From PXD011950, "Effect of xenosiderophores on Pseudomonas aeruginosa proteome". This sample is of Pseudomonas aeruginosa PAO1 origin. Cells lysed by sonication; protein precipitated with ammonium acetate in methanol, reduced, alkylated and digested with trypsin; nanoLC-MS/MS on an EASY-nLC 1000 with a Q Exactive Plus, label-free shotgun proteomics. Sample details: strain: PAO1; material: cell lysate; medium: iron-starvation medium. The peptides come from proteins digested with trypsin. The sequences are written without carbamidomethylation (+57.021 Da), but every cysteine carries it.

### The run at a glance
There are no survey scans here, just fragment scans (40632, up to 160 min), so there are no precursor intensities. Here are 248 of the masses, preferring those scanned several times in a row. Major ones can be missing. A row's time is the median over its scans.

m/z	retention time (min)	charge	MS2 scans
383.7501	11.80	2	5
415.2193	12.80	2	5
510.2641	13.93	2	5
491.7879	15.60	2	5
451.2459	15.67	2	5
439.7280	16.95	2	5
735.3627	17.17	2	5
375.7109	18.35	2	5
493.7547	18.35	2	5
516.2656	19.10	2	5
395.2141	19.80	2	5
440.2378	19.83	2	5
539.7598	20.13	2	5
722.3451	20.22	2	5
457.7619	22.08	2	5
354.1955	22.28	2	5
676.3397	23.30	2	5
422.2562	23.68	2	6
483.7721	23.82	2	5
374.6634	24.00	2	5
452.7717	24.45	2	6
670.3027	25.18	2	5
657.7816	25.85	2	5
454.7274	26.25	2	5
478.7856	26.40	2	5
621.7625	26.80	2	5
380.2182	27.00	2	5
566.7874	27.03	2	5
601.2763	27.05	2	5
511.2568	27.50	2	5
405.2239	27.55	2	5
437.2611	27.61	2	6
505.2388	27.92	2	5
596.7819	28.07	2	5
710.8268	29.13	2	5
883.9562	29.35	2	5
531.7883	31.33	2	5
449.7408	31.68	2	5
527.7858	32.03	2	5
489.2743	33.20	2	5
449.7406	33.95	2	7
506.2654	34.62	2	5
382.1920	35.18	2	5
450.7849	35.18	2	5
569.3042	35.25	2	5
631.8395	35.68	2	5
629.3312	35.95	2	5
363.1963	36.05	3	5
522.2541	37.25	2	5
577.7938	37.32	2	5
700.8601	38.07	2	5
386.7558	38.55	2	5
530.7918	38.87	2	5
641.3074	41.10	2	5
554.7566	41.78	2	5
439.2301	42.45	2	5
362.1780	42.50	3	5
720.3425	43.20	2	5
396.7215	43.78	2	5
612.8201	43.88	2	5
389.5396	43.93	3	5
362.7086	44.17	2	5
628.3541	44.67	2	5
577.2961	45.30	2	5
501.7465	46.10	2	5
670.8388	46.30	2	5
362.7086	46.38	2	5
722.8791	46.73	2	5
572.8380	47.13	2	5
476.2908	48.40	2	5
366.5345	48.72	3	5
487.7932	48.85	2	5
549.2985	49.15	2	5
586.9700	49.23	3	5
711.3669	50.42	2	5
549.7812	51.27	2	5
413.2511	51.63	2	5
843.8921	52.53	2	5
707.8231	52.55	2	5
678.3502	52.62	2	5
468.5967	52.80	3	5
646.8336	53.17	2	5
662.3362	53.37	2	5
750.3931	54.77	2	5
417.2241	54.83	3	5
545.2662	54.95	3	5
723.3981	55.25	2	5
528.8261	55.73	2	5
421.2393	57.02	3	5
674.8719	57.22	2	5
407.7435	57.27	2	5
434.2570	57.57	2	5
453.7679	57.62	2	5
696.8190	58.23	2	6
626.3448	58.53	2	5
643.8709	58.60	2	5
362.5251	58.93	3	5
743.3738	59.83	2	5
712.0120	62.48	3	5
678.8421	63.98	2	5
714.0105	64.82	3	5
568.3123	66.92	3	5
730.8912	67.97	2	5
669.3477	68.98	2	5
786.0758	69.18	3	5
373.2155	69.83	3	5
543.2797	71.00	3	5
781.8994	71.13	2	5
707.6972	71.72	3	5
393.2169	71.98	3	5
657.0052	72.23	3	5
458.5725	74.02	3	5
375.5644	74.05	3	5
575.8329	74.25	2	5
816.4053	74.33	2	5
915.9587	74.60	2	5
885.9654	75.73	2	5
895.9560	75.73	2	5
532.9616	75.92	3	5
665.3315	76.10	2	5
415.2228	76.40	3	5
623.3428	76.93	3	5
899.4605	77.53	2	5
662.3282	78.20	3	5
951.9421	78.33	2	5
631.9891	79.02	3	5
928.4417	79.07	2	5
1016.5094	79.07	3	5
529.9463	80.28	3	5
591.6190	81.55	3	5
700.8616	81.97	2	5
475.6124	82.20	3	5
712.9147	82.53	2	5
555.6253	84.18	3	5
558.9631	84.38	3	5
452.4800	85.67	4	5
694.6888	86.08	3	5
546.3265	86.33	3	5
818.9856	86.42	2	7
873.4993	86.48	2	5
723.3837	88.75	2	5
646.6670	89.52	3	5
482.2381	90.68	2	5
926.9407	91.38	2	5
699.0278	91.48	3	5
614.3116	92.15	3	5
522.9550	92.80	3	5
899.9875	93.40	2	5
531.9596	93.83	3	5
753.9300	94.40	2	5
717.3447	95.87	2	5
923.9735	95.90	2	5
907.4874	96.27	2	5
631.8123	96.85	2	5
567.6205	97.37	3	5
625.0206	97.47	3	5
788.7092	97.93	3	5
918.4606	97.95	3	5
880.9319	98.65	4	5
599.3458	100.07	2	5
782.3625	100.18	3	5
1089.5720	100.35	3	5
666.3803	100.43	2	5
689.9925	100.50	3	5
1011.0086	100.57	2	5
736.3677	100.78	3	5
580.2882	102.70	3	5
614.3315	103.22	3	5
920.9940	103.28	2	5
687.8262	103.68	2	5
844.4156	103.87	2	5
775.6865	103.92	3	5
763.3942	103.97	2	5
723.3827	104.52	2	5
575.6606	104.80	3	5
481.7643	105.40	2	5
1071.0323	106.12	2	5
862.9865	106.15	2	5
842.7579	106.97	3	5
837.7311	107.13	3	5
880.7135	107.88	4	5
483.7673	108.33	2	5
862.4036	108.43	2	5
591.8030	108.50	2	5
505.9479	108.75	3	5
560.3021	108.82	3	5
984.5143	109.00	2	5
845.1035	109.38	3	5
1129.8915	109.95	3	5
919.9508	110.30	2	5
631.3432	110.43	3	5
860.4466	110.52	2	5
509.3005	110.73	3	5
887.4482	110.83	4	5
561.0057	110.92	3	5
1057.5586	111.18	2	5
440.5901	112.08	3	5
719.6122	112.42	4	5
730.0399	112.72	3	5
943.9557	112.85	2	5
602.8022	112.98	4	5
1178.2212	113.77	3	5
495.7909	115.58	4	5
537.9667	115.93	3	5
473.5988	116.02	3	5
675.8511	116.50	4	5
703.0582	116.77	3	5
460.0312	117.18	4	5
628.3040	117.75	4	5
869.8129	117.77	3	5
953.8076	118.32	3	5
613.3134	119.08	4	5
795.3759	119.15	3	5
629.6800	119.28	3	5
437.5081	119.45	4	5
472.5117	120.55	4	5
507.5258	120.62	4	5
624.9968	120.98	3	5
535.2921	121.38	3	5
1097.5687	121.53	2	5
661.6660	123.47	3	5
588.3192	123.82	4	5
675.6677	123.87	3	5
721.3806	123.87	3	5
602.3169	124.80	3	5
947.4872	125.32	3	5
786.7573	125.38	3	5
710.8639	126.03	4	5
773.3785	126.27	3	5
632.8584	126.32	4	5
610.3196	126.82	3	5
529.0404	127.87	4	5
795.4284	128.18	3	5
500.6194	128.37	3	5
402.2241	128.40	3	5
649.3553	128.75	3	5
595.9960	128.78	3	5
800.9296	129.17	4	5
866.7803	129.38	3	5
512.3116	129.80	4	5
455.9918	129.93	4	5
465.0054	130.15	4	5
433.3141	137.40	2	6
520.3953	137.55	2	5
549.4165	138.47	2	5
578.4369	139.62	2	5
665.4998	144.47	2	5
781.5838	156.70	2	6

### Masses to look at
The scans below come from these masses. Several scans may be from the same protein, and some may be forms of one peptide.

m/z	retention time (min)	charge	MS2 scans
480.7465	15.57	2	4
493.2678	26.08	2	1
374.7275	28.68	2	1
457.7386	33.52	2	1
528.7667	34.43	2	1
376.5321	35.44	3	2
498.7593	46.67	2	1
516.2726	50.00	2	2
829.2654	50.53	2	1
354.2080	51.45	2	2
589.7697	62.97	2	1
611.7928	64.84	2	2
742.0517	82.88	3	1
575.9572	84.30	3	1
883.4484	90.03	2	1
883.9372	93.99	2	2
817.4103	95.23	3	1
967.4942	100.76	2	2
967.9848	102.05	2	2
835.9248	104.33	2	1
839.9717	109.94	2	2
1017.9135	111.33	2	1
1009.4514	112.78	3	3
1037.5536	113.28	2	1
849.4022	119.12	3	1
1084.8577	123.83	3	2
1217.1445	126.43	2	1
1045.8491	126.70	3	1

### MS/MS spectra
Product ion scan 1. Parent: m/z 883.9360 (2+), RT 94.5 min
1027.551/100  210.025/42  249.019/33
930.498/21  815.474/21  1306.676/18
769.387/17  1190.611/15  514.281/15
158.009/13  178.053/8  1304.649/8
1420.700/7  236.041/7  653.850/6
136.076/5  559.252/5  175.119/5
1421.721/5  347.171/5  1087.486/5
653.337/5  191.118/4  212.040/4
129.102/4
Putative IDs: {"AFQTEYPN(deam)GQASALIR": 0.90}
Assigned peaks: 136.08: immonium Y; 175.12: y1; 191.12: a2; 347.17: b3; 514.28: y10++; 559.25: b5-H2O; 815.47: y8; 930.50: y9; 1027.55: y10; 1190.61: y11; 1420.70: y13

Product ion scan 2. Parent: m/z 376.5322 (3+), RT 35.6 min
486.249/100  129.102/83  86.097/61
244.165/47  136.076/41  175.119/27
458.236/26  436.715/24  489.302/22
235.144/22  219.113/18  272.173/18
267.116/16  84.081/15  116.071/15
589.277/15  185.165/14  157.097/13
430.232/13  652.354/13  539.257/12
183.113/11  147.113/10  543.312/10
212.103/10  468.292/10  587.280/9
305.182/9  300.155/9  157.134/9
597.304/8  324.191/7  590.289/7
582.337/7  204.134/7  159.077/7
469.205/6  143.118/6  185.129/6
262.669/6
Putative IDs: {"GVVERPDAER": 0.90}
Assigned peaks: 129.10: a2; 157.10: b2; 175.12: y1; 436.72: y7++; 486.25: y8++; 587.28: y5

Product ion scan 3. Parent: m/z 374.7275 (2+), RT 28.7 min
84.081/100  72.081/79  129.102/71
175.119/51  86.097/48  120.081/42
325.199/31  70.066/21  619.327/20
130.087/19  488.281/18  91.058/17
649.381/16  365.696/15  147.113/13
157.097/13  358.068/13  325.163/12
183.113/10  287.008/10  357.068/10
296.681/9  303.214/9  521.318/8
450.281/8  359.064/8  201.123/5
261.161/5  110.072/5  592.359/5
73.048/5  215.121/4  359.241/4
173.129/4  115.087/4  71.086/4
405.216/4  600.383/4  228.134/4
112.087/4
Putative IDs: {"VGAAFKR": 0.99}
Assigned peaks: 72.08: immonium V; 84.08: immonium K-NH3; 112.09: immonium R-NH3; 120.08: immonium F; 129.10: a2; 157.10: b2; 175.12: y1; 228.13: b3; 261.16: y4++; 296.68: y5++; 303.21: y2; 450.28: y3; 521.32: y4; 592.36: y5; 649.38: y6

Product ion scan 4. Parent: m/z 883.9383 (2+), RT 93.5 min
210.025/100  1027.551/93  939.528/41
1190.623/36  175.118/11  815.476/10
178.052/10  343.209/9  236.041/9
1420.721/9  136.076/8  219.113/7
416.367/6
Same precursor as scan 1. Shared peaks include scan 1's y1, y8, y10, y11 and y13.
Putative IDs: {"AFQTEYPN(deam)GQASALIR": 0.85}
Assigned peaks: 136.08: immonium Y; 175.12: y1; 219.11: b2; 815.48: y8; 1027.55: y10; 1190.62: y11; 1420.72: y13

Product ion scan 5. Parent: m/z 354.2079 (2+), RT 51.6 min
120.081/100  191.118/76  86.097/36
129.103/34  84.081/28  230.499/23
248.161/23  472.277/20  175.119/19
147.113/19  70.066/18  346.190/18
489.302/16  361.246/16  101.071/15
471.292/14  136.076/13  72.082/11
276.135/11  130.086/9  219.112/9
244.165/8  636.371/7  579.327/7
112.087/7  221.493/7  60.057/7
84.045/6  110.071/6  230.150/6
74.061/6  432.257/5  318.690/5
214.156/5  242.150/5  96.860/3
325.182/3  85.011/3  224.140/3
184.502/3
Putative IDs: unidentified

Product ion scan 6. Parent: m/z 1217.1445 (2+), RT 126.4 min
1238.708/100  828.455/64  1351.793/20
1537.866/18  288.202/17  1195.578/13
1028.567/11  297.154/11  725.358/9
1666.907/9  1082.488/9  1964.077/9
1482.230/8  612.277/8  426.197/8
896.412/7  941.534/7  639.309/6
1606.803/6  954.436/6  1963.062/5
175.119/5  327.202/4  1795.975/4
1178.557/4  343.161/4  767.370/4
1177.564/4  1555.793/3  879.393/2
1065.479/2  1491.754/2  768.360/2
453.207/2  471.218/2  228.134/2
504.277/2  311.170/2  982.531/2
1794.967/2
Putative IDs: {"GALGGDPAQEWLPLSIPLNTDIR": 0.99}
Assigned peaks: 175.12: y1; 228.13: internal-LN; 288.20: y2; 297.15: internal-PAQ; 343.16: internal-LGGD; 426.20: internal-PAQE; 453.21: b6-H2O; 471.22: b6; 504.28: y4; 612.28: internal-PAQEW; 639.31: b8; 725.36: internal-PAQEWL; 767.37: b9; 828.46: y7; 879.39: b10-NH3; 896.41: b10; 941.53: y8; 1028.57: y9; 1082.49: b11; 1177.56: b12-H2O; 1178.56: b12-NH3; 1195.58: b12; 1238.71: y11; 1351.79: y12; 1537.87: y13; 1666.91: y14; 1794.97: y15; 1963.06: y17; 1964.08: y17 isotope

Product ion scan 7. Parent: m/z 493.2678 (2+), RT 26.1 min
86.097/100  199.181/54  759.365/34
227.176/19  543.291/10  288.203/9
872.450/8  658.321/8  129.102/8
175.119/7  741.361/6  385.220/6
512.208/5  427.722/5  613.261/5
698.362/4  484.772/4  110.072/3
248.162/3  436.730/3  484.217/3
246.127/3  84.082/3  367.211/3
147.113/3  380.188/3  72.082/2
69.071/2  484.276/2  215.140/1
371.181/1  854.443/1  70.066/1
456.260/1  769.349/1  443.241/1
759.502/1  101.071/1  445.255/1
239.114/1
Putative IDs: {"ILTDSAHTK": 0.99}
Assigned peaks: 84.08: immonium K-NH3; 86.10: immonium L/I; 110.07: immonium H; 129.10: y1-H2O; 147.11: y1; 199.18: a2; 215.14: internal-LT; 227.18: b2; 239.11: internal-HT; 248.16: y2; 367.21: y3-H2O; 371.18: y7-H2O++; 380.19: y7++; 385.22: y3; 427.72: y8-H2O++; 436.73: y8++; 456.26: y4; 543.29: y5; 658.32: y6; 741.36: y7-H2O; 759.37: y7; 854.44: y8-H2O; 872.45: y8

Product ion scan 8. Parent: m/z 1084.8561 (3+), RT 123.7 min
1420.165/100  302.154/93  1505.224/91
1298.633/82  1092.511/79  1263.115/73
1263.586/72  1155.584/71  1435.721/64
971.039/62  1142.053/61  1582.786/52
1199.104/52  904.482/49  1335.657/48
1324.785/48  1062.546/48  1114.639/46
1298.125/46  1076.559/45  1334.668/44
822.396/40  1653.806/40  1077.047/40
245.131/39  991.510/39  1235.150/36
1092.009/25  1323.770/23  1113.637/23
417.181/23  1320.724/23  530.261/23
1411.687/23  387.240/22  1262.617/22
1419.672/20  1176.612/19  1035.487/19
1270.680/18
Putative IDs: {"LMGLDQAELVNSFDHFTGTNASGSTVQSLGR": 0.90}
Assigned peaks: 245.13: b2; 302.15: b3; 417.18: internal-MGLD; 530.26: b5; 904.48: y9; 991.51: y10; 1062.55: y11; 1092.01: y21++; 1176.61: y12; 1262.62: y24++; 1298.13: y25++; 1298.63: y25++ isotope; 1334.67: y14; 1419.67: y27++; 1435.72: y15; 1582.79: y16

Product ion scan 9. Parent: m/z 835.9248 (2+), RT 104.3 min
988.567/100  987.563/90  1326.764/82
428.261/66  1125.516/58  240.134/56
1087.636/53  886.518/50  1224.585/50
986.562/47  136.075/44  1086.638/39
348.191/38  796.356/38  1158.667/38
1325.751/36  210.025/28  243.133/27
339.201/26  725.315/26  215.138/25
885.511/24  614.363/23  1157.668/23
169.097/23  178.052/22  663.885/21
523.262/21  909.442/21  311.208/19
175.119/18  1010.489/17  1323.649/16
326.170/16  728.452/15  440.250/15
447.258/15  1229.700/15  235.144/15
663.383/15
Putative IDs: {"ALYVVDTLASDQGYR": 0.99}
Assigned peaks: 136.08: immonium Y; 175.12: y1; 348.19: b3; 447.26: b4; 523.26: y4; 725.32: y6; 796.36: y7; 909.44: y8; 1010.49: y9; 1125.52: y10; 1224.59: y11; 1323.65: y12
Further peaks fit a co-eluting peptide: ELTPAAVTGTLSVPVGR (2+, m/z 834.47): 243.13: b2; 428.26: y4; 614.36: y6; 885.51: y9; 986.56: y10

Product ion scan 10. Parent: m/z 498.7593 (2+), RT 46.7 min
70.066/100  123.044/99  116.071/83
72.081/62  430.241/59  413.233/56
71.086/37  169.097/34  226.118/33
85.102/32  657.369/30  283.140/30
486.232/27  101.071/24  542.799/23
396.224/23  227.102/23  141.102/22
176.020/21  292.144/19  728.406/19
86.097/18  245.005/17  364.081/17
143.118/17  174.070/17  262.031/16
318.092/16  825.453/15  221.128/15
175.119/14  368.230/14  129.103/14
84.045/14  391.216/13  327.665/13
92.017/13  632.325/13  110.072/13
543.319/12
Putative IDs: {"QASAQPAVQP": 0.60}
Assigned peaks: 70.07: immonium P; 72.08: immonium V; 84.05: immonium Q-NH3; 101.07: a1; 116.07: y1; 226.12: y2-H2O; 227.10: y2-NH3; 396.22: y4-H2O; 486.23: b5
Further peaks fit a co-eluting peptide: VAPANLPASR (2+, m/z 498.29): 175.12: y1; 430.24: y4; 657.37: y6; 728.41: y7; 825.45: y8

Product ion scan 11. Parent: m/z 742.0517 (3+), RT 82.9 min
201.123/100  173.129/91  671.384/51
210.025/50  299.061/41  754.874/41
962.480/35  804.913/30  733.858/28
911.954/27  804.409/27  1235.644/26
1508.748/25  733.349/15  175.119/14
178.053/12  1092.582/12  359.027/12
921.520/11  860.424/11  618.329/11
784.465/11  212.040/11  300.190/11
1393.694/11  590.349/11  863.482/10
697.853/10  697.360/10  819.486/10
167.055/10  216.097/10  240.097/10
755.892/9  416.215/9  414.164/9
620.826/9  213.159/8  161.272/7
Putative IDs: unidentified

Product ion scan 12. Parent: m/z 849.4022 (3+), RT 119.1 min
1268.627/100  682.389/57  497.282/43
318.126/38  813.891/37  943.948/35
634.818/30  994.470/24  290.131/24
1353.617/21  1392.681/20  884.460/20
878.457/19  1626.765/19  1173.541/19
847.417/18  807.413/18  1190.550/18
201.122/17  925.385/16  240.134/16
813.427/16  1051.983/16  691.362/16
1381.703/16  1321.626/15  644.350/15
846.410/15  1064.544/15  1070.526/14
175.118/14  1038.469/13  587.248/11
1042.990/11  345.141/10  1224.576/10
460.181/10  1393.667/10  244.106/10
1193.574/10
Putative IDs: {"VTGWDTPYPHAQEWAYFPGPAR": 0.99}
Assigned peaks: 175.12: y1; 201.12: b2; 240.13: b3-H2O; 244.11: internal-GW; 460.18: internal-TGWD; 497.28: y5; 644.35: y6; 807.41: y7; 813.89: y14++; 878.46: y8; 943.95: y16++; 994.47: y17++; 1042.99: y18-H2O++; 1051.98: y18++; 1173.54: y20++; 1193.57: y10; 1321.63: y11; 1353.62: b12; 1626.77: y14

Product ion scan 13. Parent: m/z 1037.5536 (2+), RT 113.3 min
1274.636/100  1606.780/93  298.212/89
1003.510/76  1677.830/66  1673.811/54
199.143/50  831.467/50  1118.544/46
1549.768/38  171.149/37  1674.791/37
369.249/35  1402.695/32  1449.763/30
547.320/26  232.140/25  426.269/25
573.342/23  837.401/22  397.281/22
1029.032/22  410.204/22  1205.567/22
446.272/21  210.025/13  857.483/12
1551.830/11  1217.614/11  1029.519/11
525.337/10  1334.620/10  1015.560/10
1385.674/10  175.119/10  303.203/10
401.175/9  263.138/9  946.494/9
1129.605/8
Putative IDs: {"VVVVAGFQGVDGN(deam)GNITTLGR": 0.99}
Assigned peaks: 171.15: a2; 175.12: y1; 199.14: b2; 232.14: y2; 298.21: b3; 369.25: internal-VVVA; 397.28: b4; 446.27: y4; 525.34: b6; 547.32: y5; 831.47: y8; 857.48: b9; 946.49: y9; 1003.51: y10; 1029.03: prec-NH3++; 1118.54: y11; 1217.61: y12; 1274.64: y13; 1385.67: y14-NH3; 1402.70: y14; 1549.77: y15; 1606.78: y16; 1677.83: y17

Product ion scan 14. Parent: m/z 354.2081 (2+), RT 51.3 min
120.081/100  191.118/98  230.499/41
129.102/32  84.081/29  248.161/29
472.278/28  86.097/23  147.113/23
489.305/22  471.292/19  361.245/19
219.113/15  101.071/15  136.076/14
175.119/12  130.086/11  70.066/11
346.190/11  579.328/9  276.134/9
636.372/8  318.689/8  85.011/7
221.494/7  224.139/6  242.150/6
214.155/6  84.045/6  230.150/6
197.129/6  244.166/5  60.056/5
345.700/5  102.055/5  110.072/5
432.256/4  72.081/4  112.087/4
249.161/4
Putative IDs: unidentified

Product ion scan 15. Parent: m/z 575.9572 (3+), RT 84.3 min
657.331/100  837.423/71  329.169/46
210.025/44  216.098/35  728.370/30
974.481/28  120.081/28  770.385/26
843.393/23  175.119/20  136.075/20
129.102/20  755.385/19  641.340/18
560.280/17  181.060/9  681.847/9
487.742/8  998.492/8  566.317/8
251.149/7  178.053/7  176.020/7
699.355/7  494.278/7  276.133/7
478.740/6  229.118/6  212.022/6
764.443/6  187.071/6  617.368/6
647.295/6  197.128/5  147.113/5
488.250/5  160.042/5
Putative IDs: {"ALHTAFELDAPARQGE": 0.90}
Assigned peaks: 120.08: immonium F; 187.07: y2-H2O; 229.12: internal-LD; 251.15: internal-LH; 329.17: y6++; 478.74: y9++; 494.28: b5; 560.28: y5; 641.34: b6; 657.33: y6; 728.37: y7; 770.39: b7; 843.39: y8; 998.49: b9

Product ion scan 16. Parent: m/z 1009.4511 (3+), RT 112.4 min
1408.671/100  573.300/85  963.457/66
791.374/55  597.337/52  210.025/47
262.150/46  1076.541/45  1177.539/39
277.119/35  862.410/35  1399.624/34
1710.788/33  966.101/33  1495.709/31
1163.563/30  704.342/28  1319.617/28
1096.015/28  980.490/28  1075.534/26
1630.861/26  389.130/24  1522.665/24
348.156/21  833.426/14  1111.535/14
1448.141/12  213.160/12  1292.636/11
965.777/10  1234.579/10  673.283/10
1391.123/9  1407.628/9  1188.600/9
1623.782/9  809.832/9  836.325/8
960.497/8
Putative IDs: {"MPCGGGIYGGQTHSQSPEAMFTQVCGLR": 0.90}
Assigned peaks: 389.13: b3; 673.28: b7; 809.83: b16++; 833.43: y7; 963.46: y8-NH3; 980.49: y8; 1096.02: y20++; 1111.54: y9; 1177.54: y21++; 1319.62: y25++; 1391.12: y26-NH3++; 1399.62: y26++; 1408.67: y12; 1448.14: y27++; 1495.71: y13; 1623.78: y14; 1710.79: y15
Further peaks fit a co-eluting peptide: FEAFDDESLTASMPVDSR (2+, m/z 1008.95): 262.15: y2; 277.12: b2; 348.16: b3; 573.30: y5; 704.34: y6; 791.37: y7; 862.41: y8; 1076.54: y10; 1163.56: y11; 1522.67: y14

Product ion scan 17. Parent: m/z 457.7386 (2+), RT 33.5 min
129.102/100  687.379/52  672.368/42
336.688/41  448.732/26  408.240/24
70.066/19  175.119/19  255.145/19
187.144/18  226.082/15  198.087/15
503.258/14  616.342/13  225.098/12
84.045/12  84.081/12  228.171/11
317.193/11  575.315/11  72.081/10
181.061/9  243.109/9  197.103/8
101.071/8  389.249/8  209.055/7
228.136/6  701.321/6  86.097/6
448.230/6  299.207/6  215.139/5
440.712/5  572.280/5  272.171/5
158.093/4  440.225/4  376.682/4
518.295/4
Putative IDs: {"QNPGETLR": 0.99}
Assigned peaks: 70.07: immonium P; 84.05: immonium E-H2O; 86.10: immonium L/I; 101.07: a1; 158.09: y1-NH3; 175.12: y1; 225.10: b2-H2O; 226.08: b2-NH3; 243.11: b2; 336.69: y6++; 389.25: y3; 448.73: prec-H2O++; 518.30: y4; 575.32: y5; 672.37: y6
Further peaks fit a co-eluting peptide: VKALADAAR (2+, m/z 457.77): 228.17: b2; 299.21: b3; 317.19: y3; 503.26: y5; 616.34: y6; 687.38: y7

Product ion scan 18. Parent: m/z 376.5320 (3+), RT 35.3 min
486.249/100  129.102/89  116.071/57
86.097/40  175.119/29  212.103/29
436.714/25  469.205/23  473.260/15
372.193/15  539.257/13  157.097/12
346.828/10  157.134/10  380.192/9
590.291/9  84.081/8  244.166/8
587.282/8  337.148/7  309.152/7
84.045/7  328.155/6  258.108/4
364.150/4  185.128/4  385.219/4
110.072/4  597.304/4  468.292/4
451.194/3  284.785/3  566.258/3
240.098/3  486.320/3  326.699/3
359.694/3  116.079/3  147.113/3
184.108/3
The same precursor as scan 2 and at about the same time. The peaks in common include that scan's b2, y1, y5, y7++ and y8++.
Putative IDs: {"GVVERPDAER": 0.99}
Assigned peaks: 84.05: immonium E-H2O; 129.10: a2; 157.10: b2; 175.12: y1; 372.19: y6++; 385.22: internal-VER; 436.71: y7++; 486.25: y8++; 587.28: y5

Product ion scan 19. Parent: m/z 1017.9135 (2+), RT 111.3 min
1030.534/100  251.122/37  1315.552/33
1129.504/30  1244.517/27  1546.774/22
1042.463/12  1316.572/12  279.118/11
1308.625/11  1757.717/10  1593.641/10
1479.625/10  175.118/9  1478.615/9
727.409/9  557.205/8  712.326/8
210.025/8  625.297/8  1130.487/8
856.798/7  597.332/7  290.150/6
Putative IDs: {"MFYDYADSGSWSEGTYR": 0.99}
Assigned peaks: 175.12: y1; 251.12: a2; 279.12: b2; 557.21: b4; 625.30: y5; 712.33: y6; 1042.46: y9; 1129.50: y10; 1244.52: y11; 1315.55: y12; 1478.62: y13; 1479.63: y13 isotope; 1593.64: y14

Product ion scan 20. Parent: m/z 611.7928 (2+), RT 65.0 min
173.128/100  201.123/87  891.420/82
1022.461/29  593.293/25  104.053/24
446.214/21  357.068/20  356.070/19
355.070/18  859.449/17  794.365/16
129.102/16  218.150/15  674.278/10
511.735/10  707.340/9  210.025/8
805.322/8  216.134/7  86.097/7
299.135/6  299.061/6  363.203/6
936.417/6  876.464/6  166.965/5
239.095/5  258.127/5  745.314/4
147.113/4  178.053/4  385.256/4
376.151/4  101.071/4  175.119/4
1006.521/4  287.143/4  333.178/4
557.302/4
Putative IDs: {"TVMPSNPYDAK": 0.99}
Assigned peaks: 104.05: immonium M; 129.10: y1-H2O; 147.11: y1; 173.13: a2; 201.12: b2; 218.15: y2; 299.14: internal-PSN; 333.18: y3; 376.15: internal-PYD; 446.21: y8++; 511.74: y9++; 593.29: y5; 674.28: internal-PSNPYD; 707.34: y6; 794.37: y7; 891.42: y8; 1022.46: y9

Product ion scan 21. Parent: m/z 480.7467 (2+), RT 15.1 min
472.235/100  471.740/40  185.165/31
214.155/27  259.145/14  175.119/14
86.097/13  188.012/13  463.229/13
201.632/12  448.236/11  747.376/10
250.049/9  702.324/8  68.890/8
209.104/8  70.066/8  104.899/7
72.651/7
Putative IDs: unknown

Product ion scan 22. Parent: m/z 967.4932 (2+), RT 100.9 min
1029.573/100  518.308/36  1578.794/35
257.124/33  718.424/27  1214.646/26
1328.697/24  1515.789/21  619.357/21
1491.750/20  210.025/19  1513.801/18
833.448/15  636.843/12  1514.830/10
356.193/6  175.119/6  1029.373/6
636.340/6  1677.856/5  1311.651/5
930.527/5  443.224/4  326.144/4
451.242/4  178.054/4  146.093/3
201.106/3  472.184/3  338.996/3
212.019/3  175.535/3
Putative IDs: {"GAQVSYNGQPVDVTPFVR": 0.99}
Assigned peaks: 175.12: y1; 257.12: b3; 356.19: b4; 443.22: b5; 518.31: y4; 619.36: y5; 718.42: y6; 833.45: y7; 1029.57: y9; 1214.65: y11; 1328.70: y12; 1491.75: y13; 1578.79: y14; 1677.86: y15

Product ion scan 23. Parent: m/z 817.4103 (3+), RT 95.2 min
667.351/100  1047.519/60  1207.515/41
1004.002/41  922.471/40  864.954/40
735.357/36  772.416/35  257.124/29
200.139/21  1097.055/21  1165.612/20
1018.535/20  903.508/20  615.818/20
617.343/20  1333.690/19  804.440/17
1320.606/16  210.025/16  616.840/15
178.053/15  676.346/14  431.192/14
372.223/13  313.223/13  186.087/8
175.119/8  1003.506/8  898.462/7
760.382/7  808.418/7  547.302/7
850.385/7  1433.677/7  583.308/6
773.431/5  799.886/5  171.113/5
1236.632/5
Putative IDs: {"GAQVSYN(deam)GQPVDVTPFVRGETAR picked at isotope +1": 0.90}
Assigned peaks: 175.12: y1; 257.12: b3; 616.84: y11++; 617.34: y11++ isotope; 772.42: y14++; 864.95: y16++; 922.47: y17++; 1004.00: y18++; 1047.52: y19++; 1097.06: y20++

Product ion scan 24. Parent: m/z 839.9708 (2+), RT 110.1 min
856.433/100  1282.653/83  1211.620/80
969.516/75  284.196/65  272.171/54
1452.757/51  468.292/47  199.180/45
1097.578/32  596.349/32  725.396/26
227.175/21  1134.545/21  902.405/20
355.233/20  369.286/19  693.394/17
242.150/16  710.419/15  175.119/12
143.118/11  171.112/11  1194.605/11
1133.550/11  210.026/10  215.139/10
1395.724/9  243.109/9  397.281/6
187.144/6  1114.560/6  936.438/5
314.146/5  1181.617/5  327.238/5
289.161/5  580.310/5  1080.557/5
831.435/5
Putative IDs: {"LIGLANQIMEQPVPR": 0.99}
Assigned peaks: 143.12: internal-IG-CO; 171.11: internal-IG; 175.12: y1; 199.18: a2; 227.18: b2; 242.15: internal-QI; 243.11: internal-NQ; 272.17: y2; 284.20: b3; 314.15: internal-ANQ; 355.23: internal-IGLA; 369.29: a4; 397.28: b4; 468.29: y4; 596.35: y5; 693.39: b7-NH3; 710.42: b7; 725.40: y6; 856.43: y7; 969.52: y8; 1080.56: y9-NH3; 1097.58: y9; 1211.62: y10; 1282.65: y11; 1452.76: y13

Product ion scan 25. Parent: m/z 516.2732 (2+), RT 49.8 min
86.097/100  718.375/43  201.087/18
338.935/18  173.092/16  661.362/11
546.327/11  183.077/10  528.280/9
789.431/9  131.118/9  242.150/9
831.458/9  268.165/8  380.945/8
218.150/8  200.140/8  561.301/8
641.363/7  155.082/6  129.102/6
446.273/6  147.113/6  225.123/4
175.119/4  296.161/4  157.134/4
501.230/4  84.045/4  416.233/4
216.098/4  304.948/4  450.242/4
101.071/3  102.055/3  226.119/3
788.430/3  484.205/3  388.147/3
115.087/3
Putative IDs: {"EAIGDTNIAK": 0.99}
Assigned peaks: 84.05: immonium E-H2O; 86.10: immonium L/I; 102.06: a1; 129.10: y1-H2O; 147.11: y1; 173.09: a2; 183.08: b2-H2O; 200.14: y2-H2O; 201.09: b2; 216.10: internal-TN; 218.15: y2; 242.15: internal-AIG; 296.16: b3-H2O; 388.15: internal-GDTN; 416.23: y8++; 546.33: y5; 718.38: y7; 831.46: y8

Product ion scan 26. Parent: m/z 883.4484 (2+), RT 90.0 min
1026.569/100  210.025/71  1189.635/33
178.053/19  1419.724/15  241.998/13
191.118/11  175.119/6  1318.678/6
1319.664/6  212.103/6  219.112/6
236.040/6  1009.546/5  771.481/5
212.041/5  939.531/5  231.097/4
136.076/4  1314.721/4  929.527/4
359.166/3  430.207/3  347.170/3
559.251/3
Against scan 1, the neutral mass is about 0.98 Da lighter. The peaks in common include scan 1's b3 and y1. Shifted by that mass: scan 1's y9 to 929.53, y10 to 1026.57, y11 to 1189.64, y13 to 1419.72.
Putative IDs: {"AFQTEYPNGQASALIR": 0.90}
Assigned peaks: 136.08: immonium Y; 175.12: y1; 191.12: a2; 212.10: internal-PN; 219.11: b2; 231.10: internal-TE; 347.17: b3; 430.21: b4-H2O; 559.25: b5-H2O; 929.53: y9; 1009.55: y10-NH3; 1026.57: y10; 1189.64: y11; 1318.68: y12; 1419.72: y13

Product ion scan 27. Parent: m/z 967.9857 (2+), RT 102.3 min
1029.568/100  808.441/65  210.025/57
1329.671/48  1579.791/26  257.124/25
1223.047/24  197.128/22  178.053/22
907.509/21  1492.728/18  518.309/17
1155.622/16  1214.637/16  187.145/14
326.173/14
Relative to scan 22, this peptide measures about 0.98 Da heavier. The peaks in common include scan 22's b3, y4, y9 and y11. Shifted by that mass: scan 22's y12 to 1329.67, y13 to 1492.73, y14 to 1579.79.
Putative IDs: {"GAQVSYN(deam)GQPVDVTPFVR": 0.90}
Assigned peaks: 197.13: internal-PV; 257.12: b3; 518.31: y4; 1029.57: y9; 1214.64: y11; 1329.67: y12; 1492.73: y13; 1579.79: y14

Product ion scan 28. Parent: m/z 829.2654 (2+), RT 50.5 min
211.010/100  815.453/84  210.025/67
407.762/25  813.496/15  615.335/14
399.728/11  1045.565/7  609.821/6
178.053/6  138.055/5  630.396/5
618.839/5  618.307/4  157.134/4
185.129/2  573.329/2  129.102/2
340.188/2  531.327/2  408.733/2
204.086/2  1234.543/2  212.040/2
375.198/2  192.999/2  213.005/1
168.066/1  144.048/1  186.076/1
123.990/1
Putative IDs: not identified

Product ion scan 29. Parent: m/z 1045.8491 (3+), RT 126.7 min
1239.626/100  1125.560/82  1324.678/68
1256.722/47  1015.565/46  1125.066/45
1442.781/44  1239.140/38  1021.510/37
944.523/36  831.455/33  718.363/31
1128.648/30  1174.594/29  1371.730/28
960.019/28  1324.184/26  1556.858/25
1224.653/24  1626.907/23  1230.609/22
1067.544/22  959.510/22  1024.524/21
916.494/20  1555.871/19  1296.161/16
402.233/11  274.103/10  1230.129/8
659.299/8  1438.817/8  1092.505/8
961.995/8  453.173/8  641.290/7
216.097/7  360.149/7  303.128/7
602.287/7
Putative IDs: {"GESSQGLEVDSESGFALADGALALLCRPTGK": 0.99}
Assigned peaks: 216.10: internal-SQ; 274.10: b3; 303.13: internal-SSQ; 360.15: internal-SSQG; 402.23: y4; 641.29: b7-H2O; 659.30: b7; 718.36: y6; 831.46: y7; 944.52: y8; 959.51: y19++; 960.02: y19++ isotope; 1015.57: y9; 1067.54: y21++; 1125.07: y22++; 1125.56: y22++ isotope; 1128.65: y10; 1174.59: y23++; 1230.13: y24-H2O++; 1230.61: y24-NH3++; 1239.14: y24++; 1256.72: y12; 1324.18: y26++; 1324.68: y26++ isotope; 1371.73: y13; 1442.78: y14; 1555.87: y15; 1626.91: y16

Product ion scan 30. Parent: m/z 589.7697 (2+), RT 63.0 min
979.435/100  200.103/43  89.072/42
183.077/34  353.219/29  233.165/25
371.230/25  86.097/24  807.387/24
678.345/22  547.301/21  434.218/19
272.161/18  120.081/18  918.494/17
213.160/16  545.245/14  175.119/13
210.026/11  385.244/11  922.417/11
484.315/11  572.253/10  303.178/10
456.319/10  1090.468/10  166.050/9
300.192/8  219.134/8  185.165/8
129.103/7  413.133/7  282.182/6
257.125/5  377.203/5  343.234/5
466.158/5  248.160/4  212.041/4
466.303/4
Putative IDs: {"AQGDEMLMQR": 0.99}
Assigned peaks: 86.10: immonium L/I; 175.12: y1; 183.08: b2-NH3; 200.10: b2; 257.13: b3; 303.18: y2; 434.22: y3; 545.25: y9-H2O++; 547.30: y4; 678.35: y5; 807.39: y6; 922.42: y7; 979.44: y8; 1090.47: y9-NH3

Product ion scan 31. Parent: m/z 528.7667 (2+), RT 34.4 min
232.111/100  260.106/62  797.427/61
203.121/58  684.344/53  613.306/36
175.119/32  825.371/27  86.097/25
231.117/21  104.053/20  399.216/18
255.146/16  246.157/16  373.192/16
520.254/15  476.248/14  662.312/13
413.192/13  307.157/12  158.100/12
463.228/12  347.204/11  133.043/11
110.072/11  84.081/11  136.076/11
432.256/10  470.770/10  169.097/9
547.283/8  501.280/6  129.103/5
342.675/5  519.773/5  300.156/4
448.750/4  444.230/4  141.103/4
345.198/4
Putative IDs: {"CVIAHEATR": 0.99}
Assigned peaks: 86.10: immonium L/I; 110.07: immonium H; 133.04: a1; 175.12: y1; 232.11: a2; 260.11: b2; 307.16: y5++; 342.68: y6++; 345.20: a3; 347.20: y3; 373.19: b3; 399.22: y7++; 444.23: b4; 448.75: y8++; 476.25: y4; 520.25: prec-NH3++; 613.31: y5; 684.34: y6; 797.43: y7

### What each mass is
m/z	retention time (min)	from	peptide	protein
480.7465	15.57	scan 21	unknown	-
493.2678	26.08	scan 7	ILTDSAHTK	lysC
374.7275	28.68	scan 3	VGAAFKR	bkdA2
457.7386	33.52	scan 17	QNPGETLR	HTH cro/C1-type domain-containing protein (Q9HXJ3)
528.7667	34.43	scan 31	CVIAHEATR	bkdA2
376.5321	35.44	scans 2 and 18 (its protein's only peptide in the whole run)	GVVERPDAER	mtnA (rests on one peptide)
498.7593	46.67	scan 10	QASAQPAVQP (uncertain)	ABC-type transport auxiliary lipoprotein component domain-containing protein (Q9HZ26), if the peptide is right
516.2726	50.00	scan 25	EAIGDTNIAK	lysC
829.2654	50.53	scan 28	unknown	-
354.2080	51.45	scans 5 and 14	unknown	-
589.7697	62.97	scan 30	AQGDEMLMQR	pqsB
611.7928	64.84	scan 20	TVMPSNPYDAK	bkdA2
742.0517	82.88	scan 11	unknown	-
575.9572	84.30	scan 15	ALHTAFELDAPARQGE	lysC
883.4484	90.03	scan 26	AFQTEYPNGQASALIR	ABC-type transport auxiliary lipoprotein component domain-containing protein (Q9HZ26)
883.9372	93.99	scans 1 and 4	AFQTEYPN(deam)GQASALIR	ABC-type transport auxiliary lipoprotein component domain-containing protein (Q9HZ26)
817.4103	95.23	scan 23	GAQVSYN(deam)GQPVDVTPFVRGETAR picked at isotope +1	HTH cro/C1-type domain-containing protein (Q9HXJ3)
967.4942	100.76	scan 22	GAQVSYNGQPVDVTPFVR	HTH cro/C1-type domain-containing protein (Q9HXJ3)
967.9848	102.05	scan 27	GAQVSYN(deam)GQPVDVTPFVR	HTH cro/C1-type domain-containing protein (Q9HXJ3)
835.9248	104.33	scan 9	ALYVVDTLASDQGYR	pqsB
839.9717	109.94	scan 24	LIGLANQIMEQPVPR	lysC
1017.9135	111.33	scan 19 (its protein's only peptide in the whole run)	MFYDYADSGSWSEGTYR	lldA (rests on one peptide)
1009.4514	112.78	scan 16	MPCGGGIYGGQTHSQSPEAMFTQVCGLR	bkdA2
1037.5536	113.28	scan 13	VVVVAGFQGVDGN(deam)GNITTLGR	lysC
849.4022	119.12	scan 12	VTGWDTPYPHAQEWAYFPGPAR	bkdA2
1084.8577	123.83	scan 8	LMGLDQAELVNSFDHFTGTNASGSTVQSLGR	HTH cro/C1-type domain-containing protein (Q9HXJ3)
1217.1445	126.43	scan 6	GALGGDPAQEWLPLSIPLNTDIR	pqsB
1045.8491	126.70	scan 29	GESSQGLEVDSESGFALADGALALLCRPTGK	pqsB

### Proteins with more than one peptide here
- Scans 3, 12, 16, 20 and 31: 5 peptides of 2-oxoisovalerate dehydrogenase subunit beta (bkdA2, Q9I1M1). These scans cover residues 130-168, 283-291 and 318-346 of its 350 residues.
- Scans 6, 9, 29 and 30: 4 peptides of 2-heptyl-4(1H)-quinolone synthase subunit PqsB (pqsB, Q9I4X2). These scans cover residues 28-37, 106-120, 127-157 and 163-185 of its 283 residues.
- Scans 7, 13, 15, 24 and 25: 5 peptides of Aspartokinase (lysC, O69077). These scans cover residues 50-64, 102-110, 130-150, 334-343 and 397-412 of its 412 residues.
- Scans 8, 17, 22, 23 and 27: 4 peptides of HTH cro/C1-type domain-containing protein (PA3804, Q9HXJ3). These scans cover residues 16-23, 74-104 and 320-342 of its 347 residues.